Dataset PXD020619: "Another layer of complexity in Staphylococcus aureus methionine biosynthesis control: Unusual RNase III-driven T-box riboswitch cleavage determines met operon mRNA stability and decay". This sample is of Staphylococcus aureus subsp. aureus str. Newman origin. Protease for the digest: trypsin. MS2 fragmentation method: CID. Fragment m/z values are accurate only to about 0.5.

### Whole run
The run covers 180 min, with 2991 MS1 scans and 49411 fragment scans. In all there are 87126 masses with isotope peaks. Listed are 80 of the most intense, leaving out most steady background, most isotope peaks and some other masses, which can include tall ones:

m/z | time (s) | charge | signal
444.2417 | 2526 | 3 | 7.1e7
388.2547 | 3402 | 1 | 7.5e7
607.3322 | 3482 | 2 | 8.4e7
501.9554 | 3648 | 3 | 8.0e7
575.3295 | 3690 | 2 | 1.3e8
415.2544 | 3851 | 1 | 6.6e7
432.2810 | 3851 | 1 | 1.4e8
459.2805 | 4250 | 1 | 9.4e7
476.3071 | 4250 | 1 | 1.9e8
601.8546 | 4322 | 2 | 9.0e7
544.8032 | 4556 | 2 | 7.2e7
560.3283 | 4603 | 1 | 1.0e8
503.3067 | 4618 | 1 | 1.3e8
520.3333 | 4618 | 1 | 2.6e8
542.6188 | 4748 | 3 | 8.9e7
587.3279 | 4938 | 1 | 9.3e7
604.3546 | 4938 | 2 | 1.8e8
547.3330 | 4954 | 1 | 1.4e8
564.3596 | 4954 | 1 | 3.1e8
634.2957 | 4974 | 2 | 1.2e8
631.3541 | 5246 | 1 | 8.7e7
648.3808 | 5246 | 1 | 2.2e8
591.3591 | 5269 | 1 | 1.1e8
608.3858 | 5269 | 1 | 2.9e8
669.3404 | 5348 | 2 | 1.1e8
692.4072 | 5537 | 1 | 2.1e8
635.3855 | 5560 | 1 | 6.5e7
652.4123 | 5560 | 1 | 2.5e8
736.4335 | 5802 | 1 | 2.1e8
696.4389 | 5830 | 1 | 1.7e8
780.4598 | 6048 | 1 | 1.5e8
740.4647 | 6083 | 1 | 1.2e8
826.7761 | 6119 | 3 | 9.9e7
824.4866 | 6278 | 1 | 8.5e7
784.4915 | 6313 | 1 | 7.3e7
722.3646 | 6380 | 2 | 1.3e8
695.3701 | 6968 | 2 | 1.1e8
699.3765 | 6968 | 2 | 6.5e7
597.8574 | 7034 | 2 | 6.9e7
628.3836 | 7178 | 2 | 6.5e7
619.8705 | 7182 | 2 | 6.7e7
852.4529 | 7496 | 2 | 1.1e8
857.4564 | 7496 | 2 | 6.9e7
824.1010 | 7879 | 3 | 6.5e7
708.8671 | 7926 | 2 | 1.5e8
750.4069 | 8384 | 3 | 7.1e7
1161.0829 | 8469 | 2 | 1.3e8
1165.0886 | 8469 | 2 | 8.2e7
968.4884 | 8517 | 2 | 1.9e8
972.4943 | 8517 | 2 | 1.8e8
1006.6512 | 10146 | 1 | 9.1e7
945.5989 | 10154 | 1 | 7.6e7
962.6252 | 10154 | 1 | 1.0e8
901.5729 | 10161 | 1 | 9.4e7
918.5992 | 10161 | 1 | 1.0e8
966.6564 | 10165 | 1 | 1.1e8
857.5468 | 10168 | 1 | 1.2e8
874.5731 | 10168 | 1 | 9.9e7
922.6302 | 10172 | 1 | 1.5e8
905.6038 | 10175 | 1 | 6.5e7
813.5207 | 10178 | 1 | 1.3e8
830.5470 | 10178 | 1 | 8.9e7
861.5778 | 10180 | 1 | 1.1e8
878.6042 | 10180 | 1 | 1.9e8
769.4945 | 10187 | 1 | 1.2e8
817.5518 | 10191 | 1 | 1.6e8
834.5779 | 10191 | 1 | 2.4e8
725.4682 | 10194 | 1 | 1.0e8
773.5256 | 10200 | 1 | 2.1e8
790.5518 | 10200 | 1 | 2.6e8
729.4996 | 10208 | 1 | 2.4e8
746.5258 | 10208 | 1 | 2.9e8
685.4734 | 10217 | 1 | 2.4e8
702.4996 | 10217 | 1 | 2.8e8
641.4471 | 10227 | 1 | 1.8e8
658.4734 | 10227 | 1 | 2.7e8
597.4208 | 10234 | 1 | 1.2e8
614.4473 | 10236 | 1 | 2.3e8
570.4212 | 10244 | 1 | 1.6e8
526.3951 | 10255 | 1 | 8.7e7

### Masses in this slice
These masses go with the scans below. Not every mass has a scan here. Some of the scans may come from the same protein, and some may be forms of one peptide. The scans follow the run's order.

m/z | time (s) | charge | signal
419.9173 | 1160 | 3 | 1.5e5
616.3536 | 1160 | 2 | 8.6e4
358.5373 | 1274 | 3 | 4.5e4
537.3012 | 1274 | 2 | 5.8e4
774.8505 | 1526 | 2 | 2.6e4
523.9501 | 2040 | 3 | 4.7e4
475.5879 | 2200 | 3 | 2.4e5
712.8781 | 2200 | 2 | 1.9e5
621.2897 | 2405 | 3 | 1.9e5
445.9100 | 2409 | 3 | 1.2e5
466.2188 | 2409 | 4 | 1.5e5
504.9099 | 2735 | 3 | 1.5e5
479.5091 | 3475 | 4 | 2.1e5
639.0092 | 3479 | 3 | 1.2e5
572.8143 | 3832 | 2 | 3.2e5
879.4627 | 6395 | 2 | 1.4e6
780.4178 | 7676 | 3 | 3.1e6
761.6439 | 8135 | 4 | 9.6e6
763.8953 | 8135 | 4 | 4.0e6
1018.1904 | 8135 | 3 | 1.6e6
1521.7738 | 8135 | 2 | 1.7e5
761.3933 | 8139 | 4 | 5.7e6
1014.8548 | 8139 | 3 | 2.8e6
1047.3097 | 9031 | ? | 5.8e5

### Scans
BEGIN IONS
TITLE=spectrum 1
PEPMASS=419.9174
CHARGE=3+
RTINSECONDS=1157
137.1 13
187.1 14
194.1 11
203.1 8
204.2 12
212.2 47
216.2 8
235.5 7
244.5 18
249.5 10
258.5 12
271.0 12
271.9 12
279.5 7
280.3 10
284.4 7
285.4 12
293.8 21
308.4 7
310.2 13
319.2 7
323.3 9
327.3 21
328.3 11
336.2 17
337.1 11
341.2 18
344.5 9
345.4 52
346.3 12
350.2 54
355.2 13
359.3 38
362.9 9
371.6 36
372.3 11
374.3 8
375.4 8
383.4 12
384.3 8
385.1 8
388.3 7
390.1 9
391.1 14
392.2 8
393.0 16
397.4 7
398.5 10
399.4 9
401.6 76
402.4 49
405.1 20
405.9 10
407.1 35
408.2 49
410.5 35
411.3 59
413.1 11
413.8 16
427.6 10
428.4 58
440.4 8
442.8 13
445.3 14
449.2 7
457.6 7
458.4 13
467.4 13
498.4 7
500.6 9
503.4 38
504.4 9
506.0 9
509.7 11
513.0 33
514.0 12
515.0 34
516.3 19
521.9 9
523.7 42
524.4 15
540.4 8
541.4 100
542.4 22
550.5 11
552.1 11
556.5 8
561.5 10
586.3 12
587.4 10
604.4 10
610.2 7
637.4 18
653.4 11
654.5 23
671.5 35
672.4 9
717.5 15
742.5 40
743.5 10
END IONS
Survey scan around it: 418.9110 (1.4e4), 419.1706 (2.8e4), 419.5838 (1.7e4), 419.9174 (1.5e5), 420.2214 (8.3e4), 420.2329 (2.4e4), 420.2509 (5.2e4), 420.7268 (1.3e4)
Possible sequences:
#1 R[+10.0083]K[+8.0142]AETLISEGK[+8.0142] - 0.99
Protein: Pseudouridine synthase (rluB, A0A0H3K887)
Annotation: 212.2 -> y2+; 341.2 -> y3+; 428.4 -> y4+; 541.4 -> y5+; 654.5 -> y6+; 442.8 -> y8++; 374.3 -> b3+; 503.4 -> b4+; 604.4 -> b5+; 717.5 -> b6+; 359.3 -> b6++; 523.7 -> b9++; 323.3 -> y3-H2O+; 504.4 -> b4+ isotope; 542.4 -> y5+ isotope

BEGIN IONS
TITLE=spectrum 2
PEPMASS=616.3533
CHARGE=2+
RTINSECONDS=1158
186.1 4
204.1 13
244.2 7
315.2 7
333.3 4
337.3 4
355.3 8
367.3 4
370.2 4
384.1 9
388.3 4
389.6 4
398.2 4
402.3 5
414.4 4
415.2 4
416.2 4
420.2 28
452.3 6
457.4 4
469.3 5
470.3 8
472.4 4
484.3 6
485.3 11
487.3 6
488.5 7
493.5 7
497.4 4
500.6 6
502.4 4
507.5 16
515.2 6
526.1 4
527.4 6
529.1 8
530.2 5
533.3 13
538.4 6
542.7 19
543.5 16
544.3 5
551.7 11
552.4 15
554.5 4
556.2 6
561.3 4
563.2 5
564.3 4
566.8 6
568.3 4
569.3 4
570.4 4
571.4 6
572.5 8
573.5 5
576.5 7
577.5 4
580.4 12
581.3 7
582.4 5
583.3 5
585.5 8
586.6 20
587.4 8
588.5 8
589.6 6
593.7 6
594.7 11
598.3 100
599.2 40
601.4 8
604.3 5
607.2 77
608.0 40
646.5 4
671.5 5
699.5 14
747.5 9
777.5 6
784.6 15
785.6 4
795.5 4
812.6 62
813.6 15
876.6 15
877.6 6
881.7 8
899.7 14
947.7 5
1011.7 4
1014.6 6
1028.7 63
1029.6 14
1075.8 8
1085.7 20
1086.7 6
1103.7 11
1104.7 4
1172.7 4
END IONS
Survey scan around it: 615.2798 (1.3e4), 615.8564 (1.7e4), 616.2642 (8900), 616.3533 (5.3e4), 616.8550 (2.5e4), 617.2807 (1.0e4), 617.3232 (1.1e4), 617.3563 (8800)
Possible sequences:
#1 RKAETLISEGK - 0.99
Protein: Pseudouridine synthase (rluB, A0A0H3K887)
Annotation: 204.1 -> y2+; 333.3 -> y3+; 420.2 -> y4+; 533.3 -> y5+; 646.5 -> y6+; 747.5 -> y7+; 876.6 -> y8+; 947.7 -> y9+; 1075.8 -> y10+; 538.4 -> y10++; 485.3 -> b4+; 699.5 -> b6+; 812.6 -> b7+; 899.7 -> b8+; 1028.7 -> b9+; 1085.7 -> b10+; 543.5 -> b10++; 315.2 -> y3-H2O+; 402.3 -> y4-H2O+; 795.5 -> b7-NH3+; 881.7 -> b8-H2O+; 1011.7 -> b9-NH3+; 457.4 -> a4+; 671.5 -> a6+; 784.6 -> a7+; 607.2 -> precursor-H2O++; 813.6 -> b7+ isotope; 877.6 -> y8+ isotope; 1029.6 -> b9+ isotope; 1086.7 -> b10+ isotope

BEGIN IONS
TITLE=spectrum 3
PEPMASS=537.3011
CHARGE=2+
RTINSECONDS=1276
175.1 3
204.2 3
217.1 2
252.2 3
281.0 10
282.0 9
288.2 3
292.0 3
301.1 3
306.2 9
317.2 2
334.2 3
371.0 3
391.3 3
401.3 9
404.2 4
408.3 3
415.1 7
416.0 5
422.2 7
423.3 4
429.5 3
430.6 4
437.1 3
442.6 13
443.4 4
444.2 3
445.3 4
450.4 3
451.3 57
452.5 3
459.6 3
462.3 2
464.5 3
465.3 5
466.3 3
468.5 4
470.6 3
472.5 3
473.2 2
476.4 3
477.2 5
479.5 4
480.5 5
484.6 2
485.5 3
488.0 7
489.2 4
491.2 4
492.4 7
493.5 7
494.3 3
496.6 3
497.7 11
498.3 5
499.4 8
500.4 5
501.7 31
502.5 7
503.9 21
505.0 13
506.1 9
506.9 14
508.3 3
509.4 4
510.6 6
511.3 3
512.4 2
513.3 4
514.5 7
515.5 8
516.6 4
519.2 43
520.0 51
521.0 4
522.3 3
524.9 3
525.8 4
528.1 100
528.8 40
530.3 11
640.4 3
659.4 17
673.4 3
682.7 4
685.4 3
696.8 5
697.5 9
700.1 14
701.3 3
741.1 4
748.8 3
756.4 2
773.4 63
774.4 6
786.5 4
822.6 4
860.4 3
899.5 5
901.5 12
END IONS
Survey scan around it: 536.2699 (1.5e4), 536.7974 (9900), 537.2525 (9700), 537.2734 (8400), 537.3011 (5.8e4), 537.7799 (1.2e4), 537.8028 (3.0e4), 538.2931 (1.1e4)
Possible sequences:
#1 ATKNEEILR - 0.99
Protein: Lipoyl synthase (lipA, A6QFD6)
Annotation: 175.1 -> y1+; 288.2 -> y2+; 401.3 -> y3+; 530.3 -> y4+; 659.4 -> y5+; 773.4 -> y6+; 901.5 -> y7+; 451.3 -> y7++; 501.7 -> y8++; 301.1 -> b3+; 673.4 -> b6+; 899.5 -> b8+; 513.3 -> y4-NH3+; 756.4 -> y6-NH3+; 528.1 -> precursor-H2O++; 774.4 -> y6+ isotope

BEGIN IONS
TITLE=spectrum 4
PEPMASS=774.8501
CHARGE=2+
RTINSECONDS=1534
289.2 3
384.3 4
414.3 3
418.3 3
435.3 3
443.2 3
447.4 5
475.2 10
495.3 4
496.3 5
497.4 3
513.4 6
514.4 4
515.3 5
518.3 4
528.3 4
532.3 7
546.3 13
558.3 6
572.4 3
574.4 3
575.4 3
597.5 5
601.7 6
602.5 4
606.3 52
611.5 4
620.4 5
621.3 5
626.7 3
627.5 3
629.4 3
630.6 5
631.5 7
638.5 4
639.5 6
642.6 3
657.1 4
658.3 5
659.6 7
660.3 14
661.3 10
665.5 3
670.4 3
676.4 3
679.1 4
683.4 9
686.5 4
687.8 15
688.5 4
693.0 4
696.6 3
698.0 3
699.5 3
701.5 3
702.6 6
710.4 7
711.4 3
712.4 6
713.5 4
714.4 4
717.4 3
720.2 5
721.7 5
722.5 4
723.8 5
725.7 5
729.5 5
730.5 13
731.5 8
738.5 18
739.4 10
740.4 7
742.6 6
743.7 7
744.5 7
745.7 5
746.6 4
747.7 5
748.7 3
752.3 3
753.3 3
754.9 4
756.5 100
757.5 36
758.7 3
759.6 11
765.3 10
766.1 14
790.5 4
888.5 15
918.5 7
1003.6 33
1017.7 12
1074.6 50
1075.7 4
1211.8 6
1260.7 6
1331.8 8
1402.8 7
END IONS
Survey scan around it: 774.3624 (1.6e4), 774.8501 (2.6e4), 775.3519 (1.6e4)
Possible sequences:
#1 SSYHADEQVNEAAK - 0.99
Protein: Lipoyl synthase (lipA, A6QFD6)
Annotation: 418.3 -> y4+; 532.3 -> y5+; 631.5 -> y6+; 759.6 -> y7+; 888.5 -> y8+; 1003.6 -> y9+; 1074.6 -> y10+; 606.3 -> y11++; 687.8 -> y12++; 475.2 -> b4+; 546.3 -> b5+; 661.3 -> b6+; 790.5 -> b7+; 918.5 -> b8+; 1017.7 -> b9+; 1260.7 -> b11+; 1331.8 -> b12+; 1402.8 -> b13+; 515.3 -> y5-NH3+; 528.3 -> b5-H2O+; 447.4 -> a4+; 518.3 -> a5+; 766.1 -> precursor-H2O++; 1075.7 -> y10+ isotope

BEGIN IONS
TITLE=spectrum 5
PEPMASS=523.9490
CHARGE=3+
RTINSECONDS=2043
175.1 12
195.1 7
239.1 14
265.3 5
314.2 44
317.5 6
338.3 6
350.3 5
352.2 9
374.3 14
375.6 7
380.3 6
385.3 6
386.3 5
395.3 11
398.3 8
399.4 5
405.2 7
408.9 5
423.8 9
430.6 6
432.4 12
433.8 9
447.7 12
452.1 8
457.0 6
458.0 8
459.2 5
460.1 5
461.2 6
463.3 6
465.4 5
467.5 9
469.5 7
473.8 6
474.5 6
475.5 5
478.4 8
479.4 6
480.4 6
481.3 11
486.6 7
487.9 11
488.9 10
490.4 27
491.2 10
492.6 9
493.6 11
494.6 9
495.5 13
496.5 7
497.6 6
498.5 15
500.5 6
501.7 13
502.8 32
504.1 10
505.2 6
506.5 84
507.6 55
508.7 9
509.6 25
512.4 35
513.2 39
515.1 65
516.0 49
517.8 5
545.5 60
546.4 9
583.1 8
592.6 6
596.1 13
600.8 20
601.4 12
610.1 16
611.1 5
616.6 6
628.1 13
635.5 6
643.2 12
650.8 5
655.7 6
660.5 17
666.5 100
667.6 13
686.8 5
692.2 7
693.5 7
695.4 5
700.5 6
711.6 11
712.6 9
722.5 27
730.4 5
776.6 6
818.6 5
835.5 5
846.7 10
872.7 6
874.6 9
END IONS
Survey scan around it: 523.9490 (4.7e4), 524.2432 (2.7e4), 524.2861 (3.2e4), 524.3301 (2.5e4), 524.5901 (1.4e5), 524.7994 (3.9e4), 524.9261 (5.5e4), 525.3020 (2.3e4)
Possible sequences:
#1 THIEPENDK[+8.0142]ITVR[+10.0083] - 0.99
Protein: Pseudouridine synthase (NWMN_1646, A0A0H3K917)
Annotation: 385.3 -> y3+; 432.4 -> y7++; 545.5 -> y9++; 610.1 -> y10++; 666.5 -> y11++; 239.1 -> b2+; 352.2 -> b3+; 481.3 -> b4+ or y4-NH3+

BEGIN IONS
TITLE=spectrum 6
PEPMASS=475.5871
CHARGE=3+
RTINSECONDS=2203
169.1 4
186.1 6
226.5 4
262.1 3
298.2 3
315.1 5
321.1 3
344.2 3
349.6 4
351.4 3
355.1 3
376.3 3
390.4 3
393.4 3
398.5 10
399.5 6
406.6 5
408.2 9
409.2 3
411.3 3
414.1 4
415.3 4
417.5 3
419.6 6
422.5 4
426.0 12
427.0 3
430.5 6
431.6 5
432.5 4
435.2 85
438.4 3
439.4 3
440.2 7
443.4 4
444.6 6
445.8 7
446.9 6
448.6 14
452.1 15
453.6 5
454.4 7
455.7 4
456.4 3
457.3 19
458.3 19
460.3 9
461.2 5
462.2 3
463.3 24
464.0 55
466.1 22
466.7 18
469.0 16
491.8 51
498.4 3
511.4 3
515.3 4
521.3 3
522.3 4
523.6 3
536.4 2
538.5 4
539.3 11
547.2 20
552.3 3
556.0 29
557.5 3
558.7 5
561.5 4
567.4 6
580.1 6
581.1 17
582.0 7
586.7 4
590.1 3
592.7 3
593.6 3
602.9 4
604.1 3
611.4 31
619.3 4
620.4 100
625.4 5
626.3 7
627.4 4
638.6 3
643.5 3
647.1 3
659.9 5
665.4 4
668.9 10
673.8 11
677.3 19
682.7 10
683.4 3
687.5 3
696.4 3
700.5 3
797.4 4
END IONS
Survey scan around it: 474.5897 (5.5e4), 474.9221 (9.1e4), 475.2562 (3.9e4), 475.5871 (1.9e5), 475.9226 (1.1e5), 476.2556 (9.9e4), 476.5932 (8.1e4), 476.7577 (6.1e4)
Possible sequences:
#1 ANEQLGNHIITSK - 0.99
Protein: cysteine desulfurase (NWMN_1524, A0A0H3KD37)
Annotation: 435.2 -> y8++; 491.8 -> y9++; 556.0 -> y10++; 620.4 -> y11++; 677.3 -> y12++; 452.1 -> y12+++; 186.1 -> b2+; 315.1 -> b3+; 611.4 -> y11-H2O++; 539.3 -> b5-NH3+

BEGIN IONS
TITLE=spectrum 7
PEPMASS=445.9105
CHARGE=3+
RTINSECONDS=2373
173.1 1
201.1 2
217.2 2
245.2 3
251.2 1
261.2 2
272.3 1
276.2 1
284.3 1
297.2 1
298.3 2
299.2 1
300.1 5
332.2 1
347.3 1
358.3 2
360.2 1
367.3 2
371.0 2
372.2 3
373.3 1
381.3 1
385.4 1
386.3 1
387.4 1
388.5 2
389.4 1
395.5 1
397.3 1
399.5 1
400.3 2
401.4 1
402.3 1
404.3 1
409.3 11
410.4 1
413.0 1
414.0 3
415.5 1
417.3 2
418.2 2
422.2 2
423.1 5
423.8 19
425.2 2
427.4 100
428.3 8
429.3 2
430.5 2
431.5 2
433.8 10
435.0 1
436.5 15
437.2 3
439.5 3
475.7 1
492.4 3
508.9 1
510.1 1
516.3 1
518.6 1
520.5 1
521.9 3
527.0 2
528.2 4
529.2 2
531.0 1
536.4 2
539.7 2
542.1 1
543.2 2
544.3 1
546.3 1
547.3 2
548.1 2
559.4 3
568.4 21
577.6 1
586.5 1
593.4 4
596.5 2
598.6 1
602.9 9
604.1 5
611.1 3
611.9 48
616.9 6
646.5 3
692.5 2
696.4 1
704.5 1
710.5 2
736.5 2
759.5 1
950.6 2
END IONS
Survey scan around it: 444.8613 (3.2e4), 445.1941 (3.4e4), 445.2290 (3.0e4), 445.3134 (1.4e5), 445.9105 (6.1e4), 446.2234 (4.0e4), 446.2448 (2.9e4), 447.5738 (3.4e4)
Possible sequences:
#1 ISGKPLFTSEEK - 0.99
Protein: Peptide methionine sulfoxide reductase MsrB (msrB, A6QGX4)
Annotation: 492.4 -> y4+; 593.4 -> y5+; 427.4 -> y7++; 950.6 -> y8+; 568.4 -> y10++; 611.9 -> y11++; 596.5 -> b6+; 372.2 -> b7++; 559.4 -> y10-H2O++; 602.9 -> y11-H2O++; 521.9 -> b10-H2O++

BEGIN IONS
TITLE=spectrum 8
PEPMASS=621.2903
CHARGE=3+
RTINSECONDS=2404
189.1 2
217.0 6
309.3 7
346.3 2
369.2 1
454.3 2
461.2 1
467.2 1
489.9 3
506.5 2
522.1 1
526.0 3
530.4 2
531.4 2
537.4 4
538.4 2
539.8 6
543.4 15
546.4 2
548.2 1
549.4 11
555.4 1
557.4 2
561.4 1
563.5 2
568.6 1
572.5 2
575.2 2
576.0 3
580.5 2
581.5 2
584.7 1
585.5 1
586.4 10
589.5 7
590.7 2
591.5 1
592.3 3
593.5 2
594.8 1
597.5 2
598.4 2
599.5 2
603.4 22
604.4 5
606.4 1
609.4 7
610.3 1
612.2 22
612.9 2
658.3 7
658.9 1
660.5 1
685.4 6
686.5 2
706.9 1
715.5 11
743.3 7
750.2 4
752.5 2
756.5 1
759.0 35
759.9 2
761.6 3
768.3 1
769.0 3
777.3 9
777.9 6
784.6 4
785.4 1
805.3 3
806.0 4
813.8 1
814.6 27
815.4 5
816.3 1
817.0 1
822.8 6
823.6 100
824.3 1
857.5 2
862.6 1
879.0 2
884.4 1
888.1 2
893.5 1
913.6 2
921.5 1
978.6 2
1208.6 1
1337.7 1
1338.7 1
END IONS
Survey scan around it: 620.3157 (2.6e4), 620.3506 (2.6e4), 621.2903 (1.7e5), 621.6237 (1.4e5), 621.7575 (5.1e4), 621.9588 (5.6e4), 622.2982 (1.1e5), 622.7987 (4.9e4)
Possible sequences:
#1 SEESNSHLGHVFNDGPK[+8.0142] - 0.99
Protein: Peptide methionine sulfoxide reductase MsrB (msrB, A6QGX4)
Annotation: 309.3 -> y3+; 685.4 -> y6+; 784.6 -> y7+; 978.6 -> y9+; 489.9 -> y9++; 546.4 -> y10++; 658.3 -> y12++; 715.5 -> y13++; 759.0 -> y14++; 823.6 -> y15++; 549.4 -> y15+++; 217.0 -> b2+; 539.8 -> b10++; 589.5 -> b11++; 777.3 -> b14++; 806.0 -> b15++; 537.4 -> y10-H2O++; 814.6 -> y15-H2O++; 543.4 -> y15-H2O+++; 586.4 -> y16-H2O+++; 580.5 -> b11-H2O++; 743.3 -> a7+; 686.5 -> y6+ isotope; 785.4 -> y7+ isotope

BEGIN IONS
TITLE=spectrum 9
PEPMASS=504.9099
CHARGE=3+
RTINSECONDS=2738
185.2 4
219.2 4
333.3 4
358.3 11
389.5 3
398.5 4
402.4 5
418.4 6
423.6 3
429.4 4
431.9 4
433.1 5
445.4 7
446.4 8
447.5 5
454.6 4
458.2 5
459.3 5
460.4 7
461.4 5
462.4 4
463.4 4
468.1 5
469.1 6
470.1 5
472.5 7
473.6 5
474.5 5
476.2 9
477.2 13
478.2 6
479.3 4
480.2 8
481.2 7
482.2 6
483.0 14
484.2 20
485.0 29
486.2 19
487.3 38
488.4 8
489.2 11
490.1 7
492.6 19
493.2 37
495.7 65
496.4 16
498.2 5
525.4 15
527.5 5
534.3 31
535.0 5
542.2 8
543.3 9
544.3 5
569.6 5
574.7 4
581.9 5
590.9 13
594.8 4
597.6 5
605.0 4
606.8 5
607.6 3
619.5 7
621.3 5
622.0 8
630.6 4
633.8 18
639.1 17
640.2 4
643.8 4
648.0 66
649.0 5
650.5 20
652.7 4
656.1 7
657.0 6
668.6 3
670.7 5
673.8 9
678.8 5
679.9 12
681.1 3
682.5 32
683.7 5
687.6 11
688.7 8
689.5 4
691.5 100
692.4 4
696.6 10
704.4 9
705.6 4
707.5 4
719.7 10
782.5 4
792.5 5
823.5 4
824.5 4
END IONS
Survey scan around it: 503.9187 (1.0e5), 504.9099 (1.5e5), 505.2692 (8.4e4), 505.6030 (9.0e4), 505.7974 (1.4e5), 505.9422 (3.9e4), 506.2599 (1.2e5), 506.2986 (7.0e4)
Possible sequences:
#1 MSNLGFEHTGFHK[+8.0142] - 0.99
Protein: Aminoacyltransferase FemA (femA, P0A0A5)
Annotation: 534.3 -> y9++; 590.9 -> y10++; 648.0 -> y11++; 691.5 -> y12++; 219.2 -> b2+; 333.3 -> b3+; 650.5 -> b6+; 679.9 -> b12++; 682.5 -> y12-H2O++

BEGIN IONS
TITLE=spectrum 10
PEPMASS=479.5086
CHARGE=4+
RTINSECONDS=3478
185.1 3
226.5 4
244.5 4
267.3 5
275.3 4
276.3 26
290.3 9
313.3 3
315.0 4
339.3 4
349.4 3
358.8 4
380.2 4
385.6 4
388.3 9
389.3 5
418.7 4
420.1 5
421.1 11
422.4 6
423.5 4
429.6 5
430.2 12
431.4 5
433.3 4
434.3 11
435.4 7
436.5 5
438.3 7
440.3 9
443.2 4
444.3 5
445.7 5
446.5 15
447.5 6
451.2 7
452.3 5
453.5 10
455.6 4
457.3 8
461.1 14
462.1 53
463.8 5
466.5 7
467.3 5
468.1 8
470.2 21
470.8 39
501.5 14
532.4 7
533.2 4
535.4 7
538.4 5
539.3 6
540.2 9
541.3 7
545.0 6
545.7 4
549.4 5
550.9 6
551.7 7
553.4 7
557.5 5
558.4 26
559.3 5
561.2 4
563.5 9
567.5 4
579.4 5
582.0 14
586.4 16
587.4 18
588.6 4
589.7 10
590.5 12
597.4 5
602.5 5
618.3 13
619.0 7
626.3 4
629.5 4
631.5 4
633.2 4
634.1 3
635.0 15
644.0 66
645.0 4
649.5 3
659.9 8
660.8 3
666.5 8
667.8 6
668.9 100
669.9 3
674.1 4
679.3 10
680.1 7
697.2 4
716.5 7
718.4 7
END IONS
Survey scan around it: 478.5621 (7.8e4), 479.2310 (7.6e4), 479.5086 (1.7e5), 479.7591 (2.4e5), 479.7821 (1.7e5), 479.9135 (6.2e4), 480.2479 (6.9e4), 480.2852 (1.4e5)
Possible sequences:
#1 GAHTIVTDR[+10.0083]PDLAQQFK[+8.0142] - 0.99
Protein: Uncharacterized protein (NWMN_0984, A0A0H3KFR4)
Annotation: 430.2 -> y3+; 558.4 -> y4+; 618.3 -> y10++; 668.9 -> y11++; 446.5 -> y11+++; 579.4 -> b6+; 290.3 -> b6++; 587.4 -> b11++; 644.0 -> b12++; 679.3 -> b13++; 453.5 -> b13+++; 540.2 -> y4-H2O+; 635.0 -> b12-H2O++; 431.4 -> y3+ isotope; 559.3 -> y4+ isotope

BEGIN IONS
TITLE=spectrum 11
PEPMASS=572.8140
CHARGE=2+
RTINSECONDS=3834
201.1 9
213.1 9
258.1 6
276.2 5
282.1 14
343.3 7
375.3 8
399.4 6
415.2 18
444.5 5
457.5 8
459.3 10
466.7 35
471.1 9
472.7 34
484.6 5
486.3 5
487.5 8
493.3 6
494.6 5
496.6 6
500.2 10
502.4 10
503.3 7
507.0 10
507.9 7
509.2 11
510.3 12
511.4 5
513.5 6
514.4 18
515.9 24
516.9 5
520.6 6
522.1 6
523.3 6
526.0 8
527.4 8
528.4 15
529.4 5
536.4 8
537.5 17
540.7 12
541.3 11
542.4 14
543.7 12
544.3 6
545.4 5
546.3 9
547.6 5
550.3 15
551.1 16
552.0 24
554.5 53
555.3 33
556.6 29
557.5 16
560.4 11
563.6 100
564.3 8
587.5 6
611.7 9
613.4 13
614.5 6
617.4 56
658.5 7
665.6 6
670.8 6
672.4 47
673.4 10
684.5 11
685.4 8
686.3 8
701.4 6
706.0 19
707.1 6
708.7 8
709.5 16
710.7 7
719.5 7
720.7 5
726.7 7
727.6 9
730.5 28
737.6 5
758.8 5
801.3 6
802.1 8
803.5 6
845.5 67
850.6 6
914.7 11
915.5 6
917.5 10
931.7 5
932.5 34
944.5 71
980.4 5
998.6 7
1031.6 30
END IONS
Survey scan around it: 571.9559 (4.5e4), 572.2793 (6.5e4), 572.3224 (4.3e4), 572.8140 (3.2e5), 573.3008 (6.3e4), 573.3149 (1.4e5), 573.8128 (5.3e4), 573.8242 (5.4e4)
Possible sequences:
#1 ISVDINQVEK - 0.99
Protein: tRNA uridine(34) hydroxylase (trhO, A6QKH7)
Annotation: 276.2 -> y2+; 375.3 -> y3+; 503.3 -> y4+; 617.4 -> y5+; 730.5 -> y6+; 845.5 -> y7+; 944.5 -> y8+; 472.7 -> y8++; 1031.6 -> y9+; 201.1 -> b2+; 415.2 -> b4+; 528.4 -> b5+; 998.6 -> b9+; 510.3 -> b5-H2O+; 563.6 -> precursor-H2O++; 511.4 -> b5-H2O+ isotope; 529.4 -> b5+ isotope

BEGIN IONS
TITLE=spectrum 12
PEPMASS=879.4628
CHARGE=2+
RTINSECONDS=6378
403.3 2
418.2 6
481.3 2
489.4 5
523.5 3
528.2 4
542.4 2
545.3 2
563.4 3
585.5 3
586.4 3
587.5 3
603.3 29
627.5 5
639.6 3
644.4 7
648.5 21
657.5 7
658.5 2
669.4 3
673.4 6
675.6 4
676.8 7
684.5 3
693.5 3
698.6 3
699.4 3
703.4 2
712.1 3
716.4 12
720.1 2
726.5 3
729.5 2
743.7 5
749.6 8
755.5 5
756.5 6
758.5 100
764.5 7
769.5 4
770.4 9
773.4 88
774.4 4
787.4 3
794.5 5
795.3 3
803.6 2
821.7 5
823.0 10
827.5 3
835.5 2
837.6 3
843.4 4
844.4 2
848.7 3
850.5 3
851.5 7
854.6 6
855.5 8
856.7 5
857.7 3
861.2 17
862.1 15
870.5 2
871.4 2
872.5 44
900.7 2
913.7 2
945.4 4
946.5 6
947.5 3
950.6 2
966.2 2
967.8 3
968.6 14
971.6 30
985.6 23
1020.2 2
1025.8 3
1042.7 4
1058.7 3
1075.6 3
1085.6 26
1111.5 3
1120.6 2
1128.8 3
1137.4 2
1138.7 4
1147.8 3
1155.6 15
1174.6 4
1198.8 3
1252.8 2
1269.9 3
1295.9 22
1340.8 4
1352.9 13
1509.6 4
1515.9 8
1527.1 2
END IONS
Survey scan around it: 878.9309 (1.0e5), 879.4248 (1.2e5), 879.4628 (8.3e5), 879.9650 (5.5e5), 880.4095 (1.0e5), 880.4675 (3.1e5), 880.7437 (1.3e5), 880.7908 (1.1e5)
Possible sequences:
#1 IEYGPLNVVGLNAGEGR - 0.99
Protein: Pseudouridine synthase (rluB, A0A0H3K887)
Annotation: 418.2 -> y4+; 489.4 -> y5+; 603.3 -> y6+; 716.4 -> y7+; 773.4 -> y8+; 872.5 -> y9+; 971.6 -> y10+; 1085.6 -> y11+; 1198.8 -> y12+; 1295.9 -> y13+; 648.5 -> y13++; 1352.9 -> y14+; 1515.9 -> y15+; 758.5 -> y15++; 823.0 -> y16++; 673.4 -> b6+; 787.4 -> b7+; 985.6 -> b9+; 1042.7 -> b10+; 1155.6 -> b11+; 1269.9 -> b12+; 1340.8 -> b13+; 755.5 -> y8-H2O+; 756.5 -> y8-NH3+; 854.6 -> y9-H2O+; 855.5 -> y9-NH3+; 542.4 -> b5-H2O+; 769.5 -> b7-H2O+; 770.4 -> b7-NH3+; 968.6 -> b9-NH3+; 1138.7 -> b11-NH3+; 1252.8 -> b12-NH3+; 774.4 -> y8+ isotope

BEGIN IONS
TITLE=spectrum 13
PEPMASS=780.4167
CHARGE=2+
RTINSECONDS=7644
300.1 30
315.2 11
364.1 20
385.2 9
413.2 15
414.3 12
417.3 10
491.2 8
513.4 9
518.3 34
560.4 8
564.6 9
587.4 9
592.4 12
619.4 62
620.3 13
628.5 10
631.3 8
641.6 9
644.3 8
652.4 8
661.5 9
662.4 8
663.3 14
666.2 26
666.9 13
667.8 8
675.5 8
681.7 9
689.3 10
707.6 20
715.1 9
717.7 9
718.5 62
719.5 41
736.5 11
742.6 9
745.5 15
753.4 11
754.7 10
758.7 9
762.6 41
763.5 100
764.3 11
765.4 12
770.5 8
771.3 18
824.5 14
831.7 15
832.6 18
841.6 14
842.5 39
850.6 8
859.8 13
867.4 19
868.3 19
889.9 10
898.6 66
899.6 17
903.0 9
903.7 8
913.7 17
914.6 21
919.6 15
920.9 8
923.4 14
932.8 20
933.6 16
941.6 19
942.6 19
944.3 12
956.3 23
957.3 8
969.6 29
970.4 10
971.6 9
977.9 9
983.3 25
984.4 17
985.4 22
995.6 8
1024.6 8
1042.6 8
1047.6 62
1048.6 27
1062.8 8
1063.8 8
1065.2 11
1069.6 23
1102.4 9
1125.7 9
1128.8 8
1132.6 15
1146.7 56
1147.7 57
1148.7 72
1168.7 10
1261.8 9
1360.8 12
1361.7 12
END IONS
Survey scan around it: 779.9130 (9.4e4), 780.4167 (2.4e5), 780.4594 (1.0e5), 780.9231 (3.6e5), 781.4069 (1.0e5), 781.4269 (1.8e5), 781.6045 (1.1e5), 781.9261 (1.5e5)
Possible sequences:
#1 AQDVVDTLVTTIER - 0.99
Protein: NAD(P)/FAD-dependent oxidoreductase (NWMN_1648, A0A0H3K939)
Annotation: 417.3 -> y3+; 518.3 -> y4+; 619.4 -> y5+; 718.5 -> y6+; 831.7 -> y7+; 1047.6 -> y9+; 1146.7 -> y10+; 1360.8 -> y12+; 315.2 -> b3+; 513.4 -> b5+; 628.5 -> b6+; 842.5 -> b8+; 941.6 -> b9+; 1042.6 -> b10+; 914.6 -> y8-H2O+; 824.5 -> b8-H2O+; 1024.6 -> b10-H2O+; 1125.7 -> b11-H2O+; 620.3 -> y5+ isotope; 1048.6 -> y9+ isotope; 1361.7 -> y12+ isotope

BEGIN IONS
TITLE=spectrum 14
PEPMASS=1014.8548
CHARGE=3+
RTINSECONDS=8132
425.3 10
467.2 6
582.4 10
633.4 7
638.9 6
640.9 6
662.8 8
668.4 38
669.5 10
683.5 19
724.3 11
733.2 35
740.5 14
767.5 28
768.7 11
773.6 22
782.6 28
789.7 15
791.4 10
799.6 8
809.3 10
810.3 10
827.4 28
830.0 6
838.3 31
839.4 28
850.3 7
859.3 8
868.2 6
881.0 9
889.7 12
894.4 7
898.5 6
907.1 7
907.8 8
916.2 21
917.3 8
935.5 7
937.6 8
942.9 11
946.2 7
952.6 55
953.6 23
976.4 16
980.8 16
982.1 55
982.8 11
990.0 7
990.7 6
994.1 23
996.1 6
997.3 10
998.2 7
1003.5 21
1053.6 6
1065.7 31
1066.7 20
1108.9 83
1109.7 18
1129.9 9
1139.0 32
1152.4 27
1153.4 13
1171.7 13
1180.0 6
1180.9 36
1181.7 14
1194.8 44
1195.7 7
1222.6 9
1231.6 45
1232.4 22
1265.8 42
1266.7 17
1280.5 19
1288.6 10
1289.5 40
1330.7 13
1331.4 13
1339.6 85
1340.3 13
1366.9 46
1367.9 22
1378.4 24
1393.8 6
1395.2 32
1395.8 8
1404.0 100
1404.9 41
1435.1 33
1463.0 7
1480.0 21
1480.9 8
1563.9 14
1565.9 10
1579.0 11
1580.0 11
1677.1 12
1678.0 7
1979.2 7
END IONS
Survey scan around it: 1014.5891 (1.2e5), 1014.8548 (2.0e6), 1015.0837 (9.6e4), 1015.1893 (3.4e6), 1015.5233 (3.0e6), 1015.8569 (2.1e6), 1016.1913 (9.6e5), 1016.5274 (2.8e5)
Possible sequences:
#1 VHETDTGSPEVQIAVLTAEINAVNEHLR - 0.99
Protein: Small ribosomal subunit protein uS15 (rpsO, A6QGH2)
Annotation: 425.3 -> y3+; 668.4 -> y5+; 767.5 -> y6+; 952.6 -> y8+; 1065.7 -> y9+; 1194.8 -> y10+; 1265.8 -> y11+; 633.4 -> y11++; 1366.9 -> y12+; 1480.0 -> y13+; 1579.0 -> y14+; 946.2 -> y17++; 1108.9 -> y20++; 1152.4 -> y21++; 1180.9 -> y22++; 1231.6 -> y23++; 1288.6 -> y24++; 1339.6 -> y25++; 1404.0 -> y26++; 982.1 -> y27+++; 467.2 -> b4+; 582.4 -> b5+; 683.5 -> b6+; 740.5 -> b7+; 827.4 -> b8+; 1053.6 -> b10+; 640.9 -> b12++; 1393.8 -> b13+; 733.2 -> b14++; 1563.9 -> b15+; 782.6 -> b15++; 889.7 -> b17++; 1139.0 -> b22++; 1378.4 -> b26++; 1435.1 -> b27++; 935.5 -> y8-NH3+; 1171.7 -> y22-H2O++; 773.6 -> b15-H2O++; 830.0 -> b16-H2O++; 916.2 -> b18-H2O++; 980.8 -> b19-H2O++; 669.5 -> y5+ isotope; 768.7 -> y6+ isotope; 953.6 -> y8+ isotope; 1066.7 -> y9+ isotope; 1195.7 -> y10+ isotope; 1266.7 -> y11+ isotope; 1367.9 -> y12+ isotope; 1480.9 -> y13+ isotope; 1580.0 -> y14+ isotope

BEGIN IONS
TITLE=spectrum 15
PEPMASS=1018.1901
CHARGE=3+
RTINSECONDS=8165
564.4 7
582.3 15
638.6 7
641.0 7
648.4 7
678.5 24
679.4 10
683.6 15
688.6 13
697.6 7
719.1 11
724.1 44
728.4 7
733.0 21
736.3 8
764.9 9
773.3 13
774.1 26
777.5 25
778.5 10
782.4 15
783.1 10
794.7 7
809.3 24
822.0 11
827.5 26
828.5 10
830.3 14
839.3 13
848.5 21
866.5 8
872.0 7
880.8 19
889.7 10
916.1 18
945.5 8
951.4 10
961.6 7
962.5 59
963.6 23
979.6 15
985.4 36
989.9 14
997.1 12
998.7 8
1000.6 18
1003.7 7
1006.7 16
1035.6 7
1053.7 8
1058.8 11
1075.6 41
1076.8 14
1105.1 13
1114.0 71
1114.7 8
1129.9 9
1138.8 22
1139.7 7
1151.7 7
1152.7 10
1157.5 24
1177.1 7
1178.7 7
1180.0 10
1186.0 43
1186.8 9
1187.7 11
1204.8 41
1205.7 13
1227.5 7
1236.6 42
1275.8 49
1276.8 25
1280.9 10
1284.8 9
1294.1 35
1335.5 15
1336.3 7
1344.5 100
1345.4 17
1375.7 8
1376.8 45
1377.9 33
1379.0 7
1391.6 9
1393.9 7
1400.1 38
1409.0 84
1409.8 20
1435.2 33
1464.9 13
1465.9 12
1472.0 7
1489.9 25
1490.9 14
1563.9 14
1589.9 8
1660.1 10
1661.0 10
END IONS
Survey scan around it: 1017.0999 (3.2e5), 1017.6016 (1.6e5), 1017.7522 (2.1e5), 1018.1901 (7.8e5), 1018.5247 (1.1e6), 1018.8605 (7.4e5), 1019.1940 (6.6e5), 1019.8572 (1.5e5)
Against scan 14, this peptide measures about 10.01 Da heavier. Recurring here: that scan's b10+, b12++, b13+, b14++, b15+, b15++, b17++ and b22++. Shifted by that mass: scan 14's y5+ to 678.5, y6+ to 777.5, y8+ to 962.5, y9+ to 1075.6, y10+ to 1204.8.
Possible sequences:
#1 VHETDTGSPEVQIAVLTAEINAVNEHLR[+10.0083] - 0.99
Protein: Small ribosomal subunit protein uS15 (rpsO, A6QGH2)
Annotation: 564.4 -> y4+; 678.5 -> y5+; 777.5 -> y6+; 848.5 -> y7+; 962.5 -> y8+; 1075.6 -> y9+; 1204.8 -> y10+; 1275.8 -> y11+; 638.6 -> y11++; 1376.8 -> y12+; 1489.9 -> y13+; 1660.1 -> y15+; 1000.6 -> y18++; 1114.0 -> y20++; 1157.5 -> y21++; 1186.0 -> y22++; 1236.6 -> y23++; 1294.1 -> y24++; 1344.5 -> y25++; 1409.0 -> y26++; 985.4 -> y27+++; 582.3 -> b5+; 827.5 -> b8+; 1053.7 -> b10+; 1152.7 -> b11+; 641.0 -> b12++; 1393.9 -> b13+; 697.6 -> b13++; 1464.9 -> b14+; 733.0 -> b14++; 1563.9 -> b15+; 782.4 -> b15++; 839.3 -> b16++; 889.7 -> b17++; 989.9 -> b19++; 1138.8 -> b22++; 1187.7 -> y10-NH3+; 1035.6 -> b10-H2O+; 1375.7 -> b13-H2O+; 724.1 -> b14-H2O++; 916.1 -> b18-H2O++; 679.4 -> y5+ isotope; 778.5 -> y6+ isotope; 828.5 -> b8+ isotope; 963.6 -> y8+ isotope; 1076.8 -> y9+ isotope; 1205.7 -> y10+ isotope; 1276.8 -> y11+ isotope; 1377.9 -> y12+ isotope; 1465.9 -> b14+ isotope; 1490.9 -> y13+ isotope; 1661.0 -> y15+ isotope

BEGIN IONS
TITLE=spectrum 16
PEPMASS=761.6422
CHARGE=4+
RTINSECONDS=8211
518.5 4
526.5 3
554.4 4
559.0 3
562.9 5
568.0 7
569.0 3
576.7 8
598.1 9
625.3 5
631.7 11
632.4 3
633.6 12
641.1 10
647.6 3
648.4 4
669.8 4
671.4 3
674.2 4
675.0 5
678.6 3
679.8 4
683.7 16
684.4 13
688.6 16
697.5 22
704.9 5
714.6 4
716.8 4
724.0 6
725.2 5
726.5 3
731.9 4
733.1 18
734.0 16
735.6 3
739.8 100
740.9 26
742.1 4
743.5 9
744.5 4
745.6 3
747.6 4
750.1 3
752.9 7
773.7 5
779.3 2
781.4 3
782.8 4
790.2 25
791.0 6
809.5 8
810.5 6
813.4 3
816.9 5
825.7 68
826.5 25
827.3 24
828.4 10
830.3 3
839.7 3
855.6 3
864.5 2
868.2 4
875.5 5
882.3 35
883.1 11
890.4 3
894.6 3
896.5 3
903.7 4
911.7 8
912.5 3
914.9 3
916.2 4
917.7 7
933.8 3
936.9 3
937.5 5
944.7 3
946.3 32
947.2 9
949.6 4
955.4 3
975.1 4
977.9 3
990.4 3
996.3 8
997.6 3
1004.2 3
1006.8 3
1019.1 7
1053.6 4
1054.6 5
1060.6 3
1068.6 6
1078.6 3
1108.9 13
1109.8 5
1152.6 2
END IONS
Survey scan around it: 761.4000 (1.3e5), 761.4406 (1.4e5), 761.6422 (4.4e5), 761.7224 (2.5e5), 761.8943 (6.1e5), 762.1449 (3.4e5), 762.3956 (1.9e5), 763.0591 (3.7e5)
Compared with scan 14, the neutral mass is about 1.00 Da heavier. The peaks in common include scan 14's b12++, b14++, y17++ and y20++.
Possible sequences:
#1 VHETDTGSPEVQIAVLTAEINAVN[+0.9840]EHLR - 0.65
#2 VHETDTGSPEVQIAVLTAEIN[+0.9840]AVNEHLR - 0.20
Same sequence; the site is what is uncertain.
Protein: Small ribosomal subunit protein uS15 (rpsO, A6QGH2)
Annotation, assuming the first: 684.4 -> y12++; 825.7 -> y15++; 882.3 -> y16++; 946.3 -> y17++; 996.3 -> y18++; 1108.9 -> y20++; 739.8 -> y20+++; 576.7 -> b11++; 641.1 -> b12++; 697.5 -> b13++; 733.1 -> b14++; 631.7 -> y17+++ or b12-H2O++

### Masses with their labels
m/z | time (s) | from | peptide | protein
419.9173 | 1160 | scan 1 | R[+10.0083]K[+8.0142]AETLISEGK[+8.0142] | rluB
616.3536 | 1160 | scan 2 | RKAETLISEGK | rluB
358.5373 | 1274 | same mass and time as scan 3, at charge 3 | ATKNEEILR | lipA
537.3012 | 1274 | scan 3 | ATKNEEILR | lipA
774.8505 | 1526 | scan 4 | SSYHADEQVNEAAK | lipA
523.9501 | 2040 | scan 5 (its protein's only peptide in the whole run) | THIEPENDK[+8.0142]ITVR[+10.0083] | Pseudouridine synthase (A0A0H3K917) (rests on one peptide)
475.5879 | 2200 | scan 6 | ANEQLGNHIITSK | cysteine desulfurase (A0A0H3KD37)
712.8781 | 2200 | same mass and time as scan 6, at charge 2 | ANEQLGNHIITSK | cysteine desulfurase (A0A0H3KD37)
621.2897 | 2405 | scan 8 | SEESNSHLGHVFNDGPK[+8.0142] | msrB
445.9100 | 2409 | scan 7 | ISGKPLFTSEEK | msrB
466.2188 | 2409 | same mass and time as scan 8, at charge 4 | SEESNSHLGHVFNDGPK[+8.0142] | msrB
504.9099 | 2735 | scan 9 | MSNLGFEHTGFHK[+8.0142] | femA
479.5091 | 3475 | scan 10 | GAHTIVTDR[+10.0083]PDLAQQFK[+8.0142] | Uncharacterized protein (A0A0H3KFR4)
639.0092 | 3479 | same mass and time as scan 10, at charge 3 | GAHTIVTDR[+10.0083]PDLAQQFK[+8.0142] | Uncharacterized protein (A0A0H3KFR4)
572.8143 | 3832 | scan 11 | ISVDINQVEK | trhO
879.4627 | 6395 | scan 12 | IEYGPLNVVGLNAGEGR | rluB
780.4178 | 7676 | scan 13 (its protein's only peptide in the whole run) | AQDVVDTLVTTIER | NAD(P)/FAD-dependent oxidoreductase (A0A0H3K939) (rests on one peptide)
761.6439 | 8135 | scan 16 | VHETDTGSPEVQIAVLTAEINAVN[+0.9840]EHLR (site uncertain) | rpsO
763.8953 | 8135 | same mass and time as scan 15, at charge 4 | VHETDTGSPEVQIAVLTAEINAVNEHLR[+10.0083] | rpsO
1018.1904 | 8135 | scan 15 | VHETDTGSPEVQIAVLTAEINAVNEHLR[+10.0083] | rpsO
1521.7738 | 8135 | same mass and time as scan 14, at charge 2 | VHETDTGSPEVQIAVLTAEINAVNEHLR | rpsO
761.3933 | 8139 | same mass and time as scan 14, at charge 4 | VHETDTGSPEVQIAVLTAEINAVNEHLR | rpsO
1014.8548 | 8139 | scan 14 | VHETDTGSPEVQIAVLTAEINAVNEHLR | rpsO
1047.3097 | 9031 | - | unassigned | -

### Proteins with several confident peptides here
- Scans 1, 2 and 12: 2 peptides of Pseudouridine synthase (rluB, A0A0H3K887). These scans cover residues 21-31 and 211-227 of its 245 residues.
- Scans 3 and 4: 2 peptides of Lipoyl synthase (lipA, A6QFD6). These scans cover residues 2-10 and 280-293 of its 305 residues.
- Scans 7 and 8: 2 peptides of Peptide methionine sulfoxide reductase MsrB (msrB, A6QGX4). These scans cover residues 43-54 and 90-106 of its 142 residues.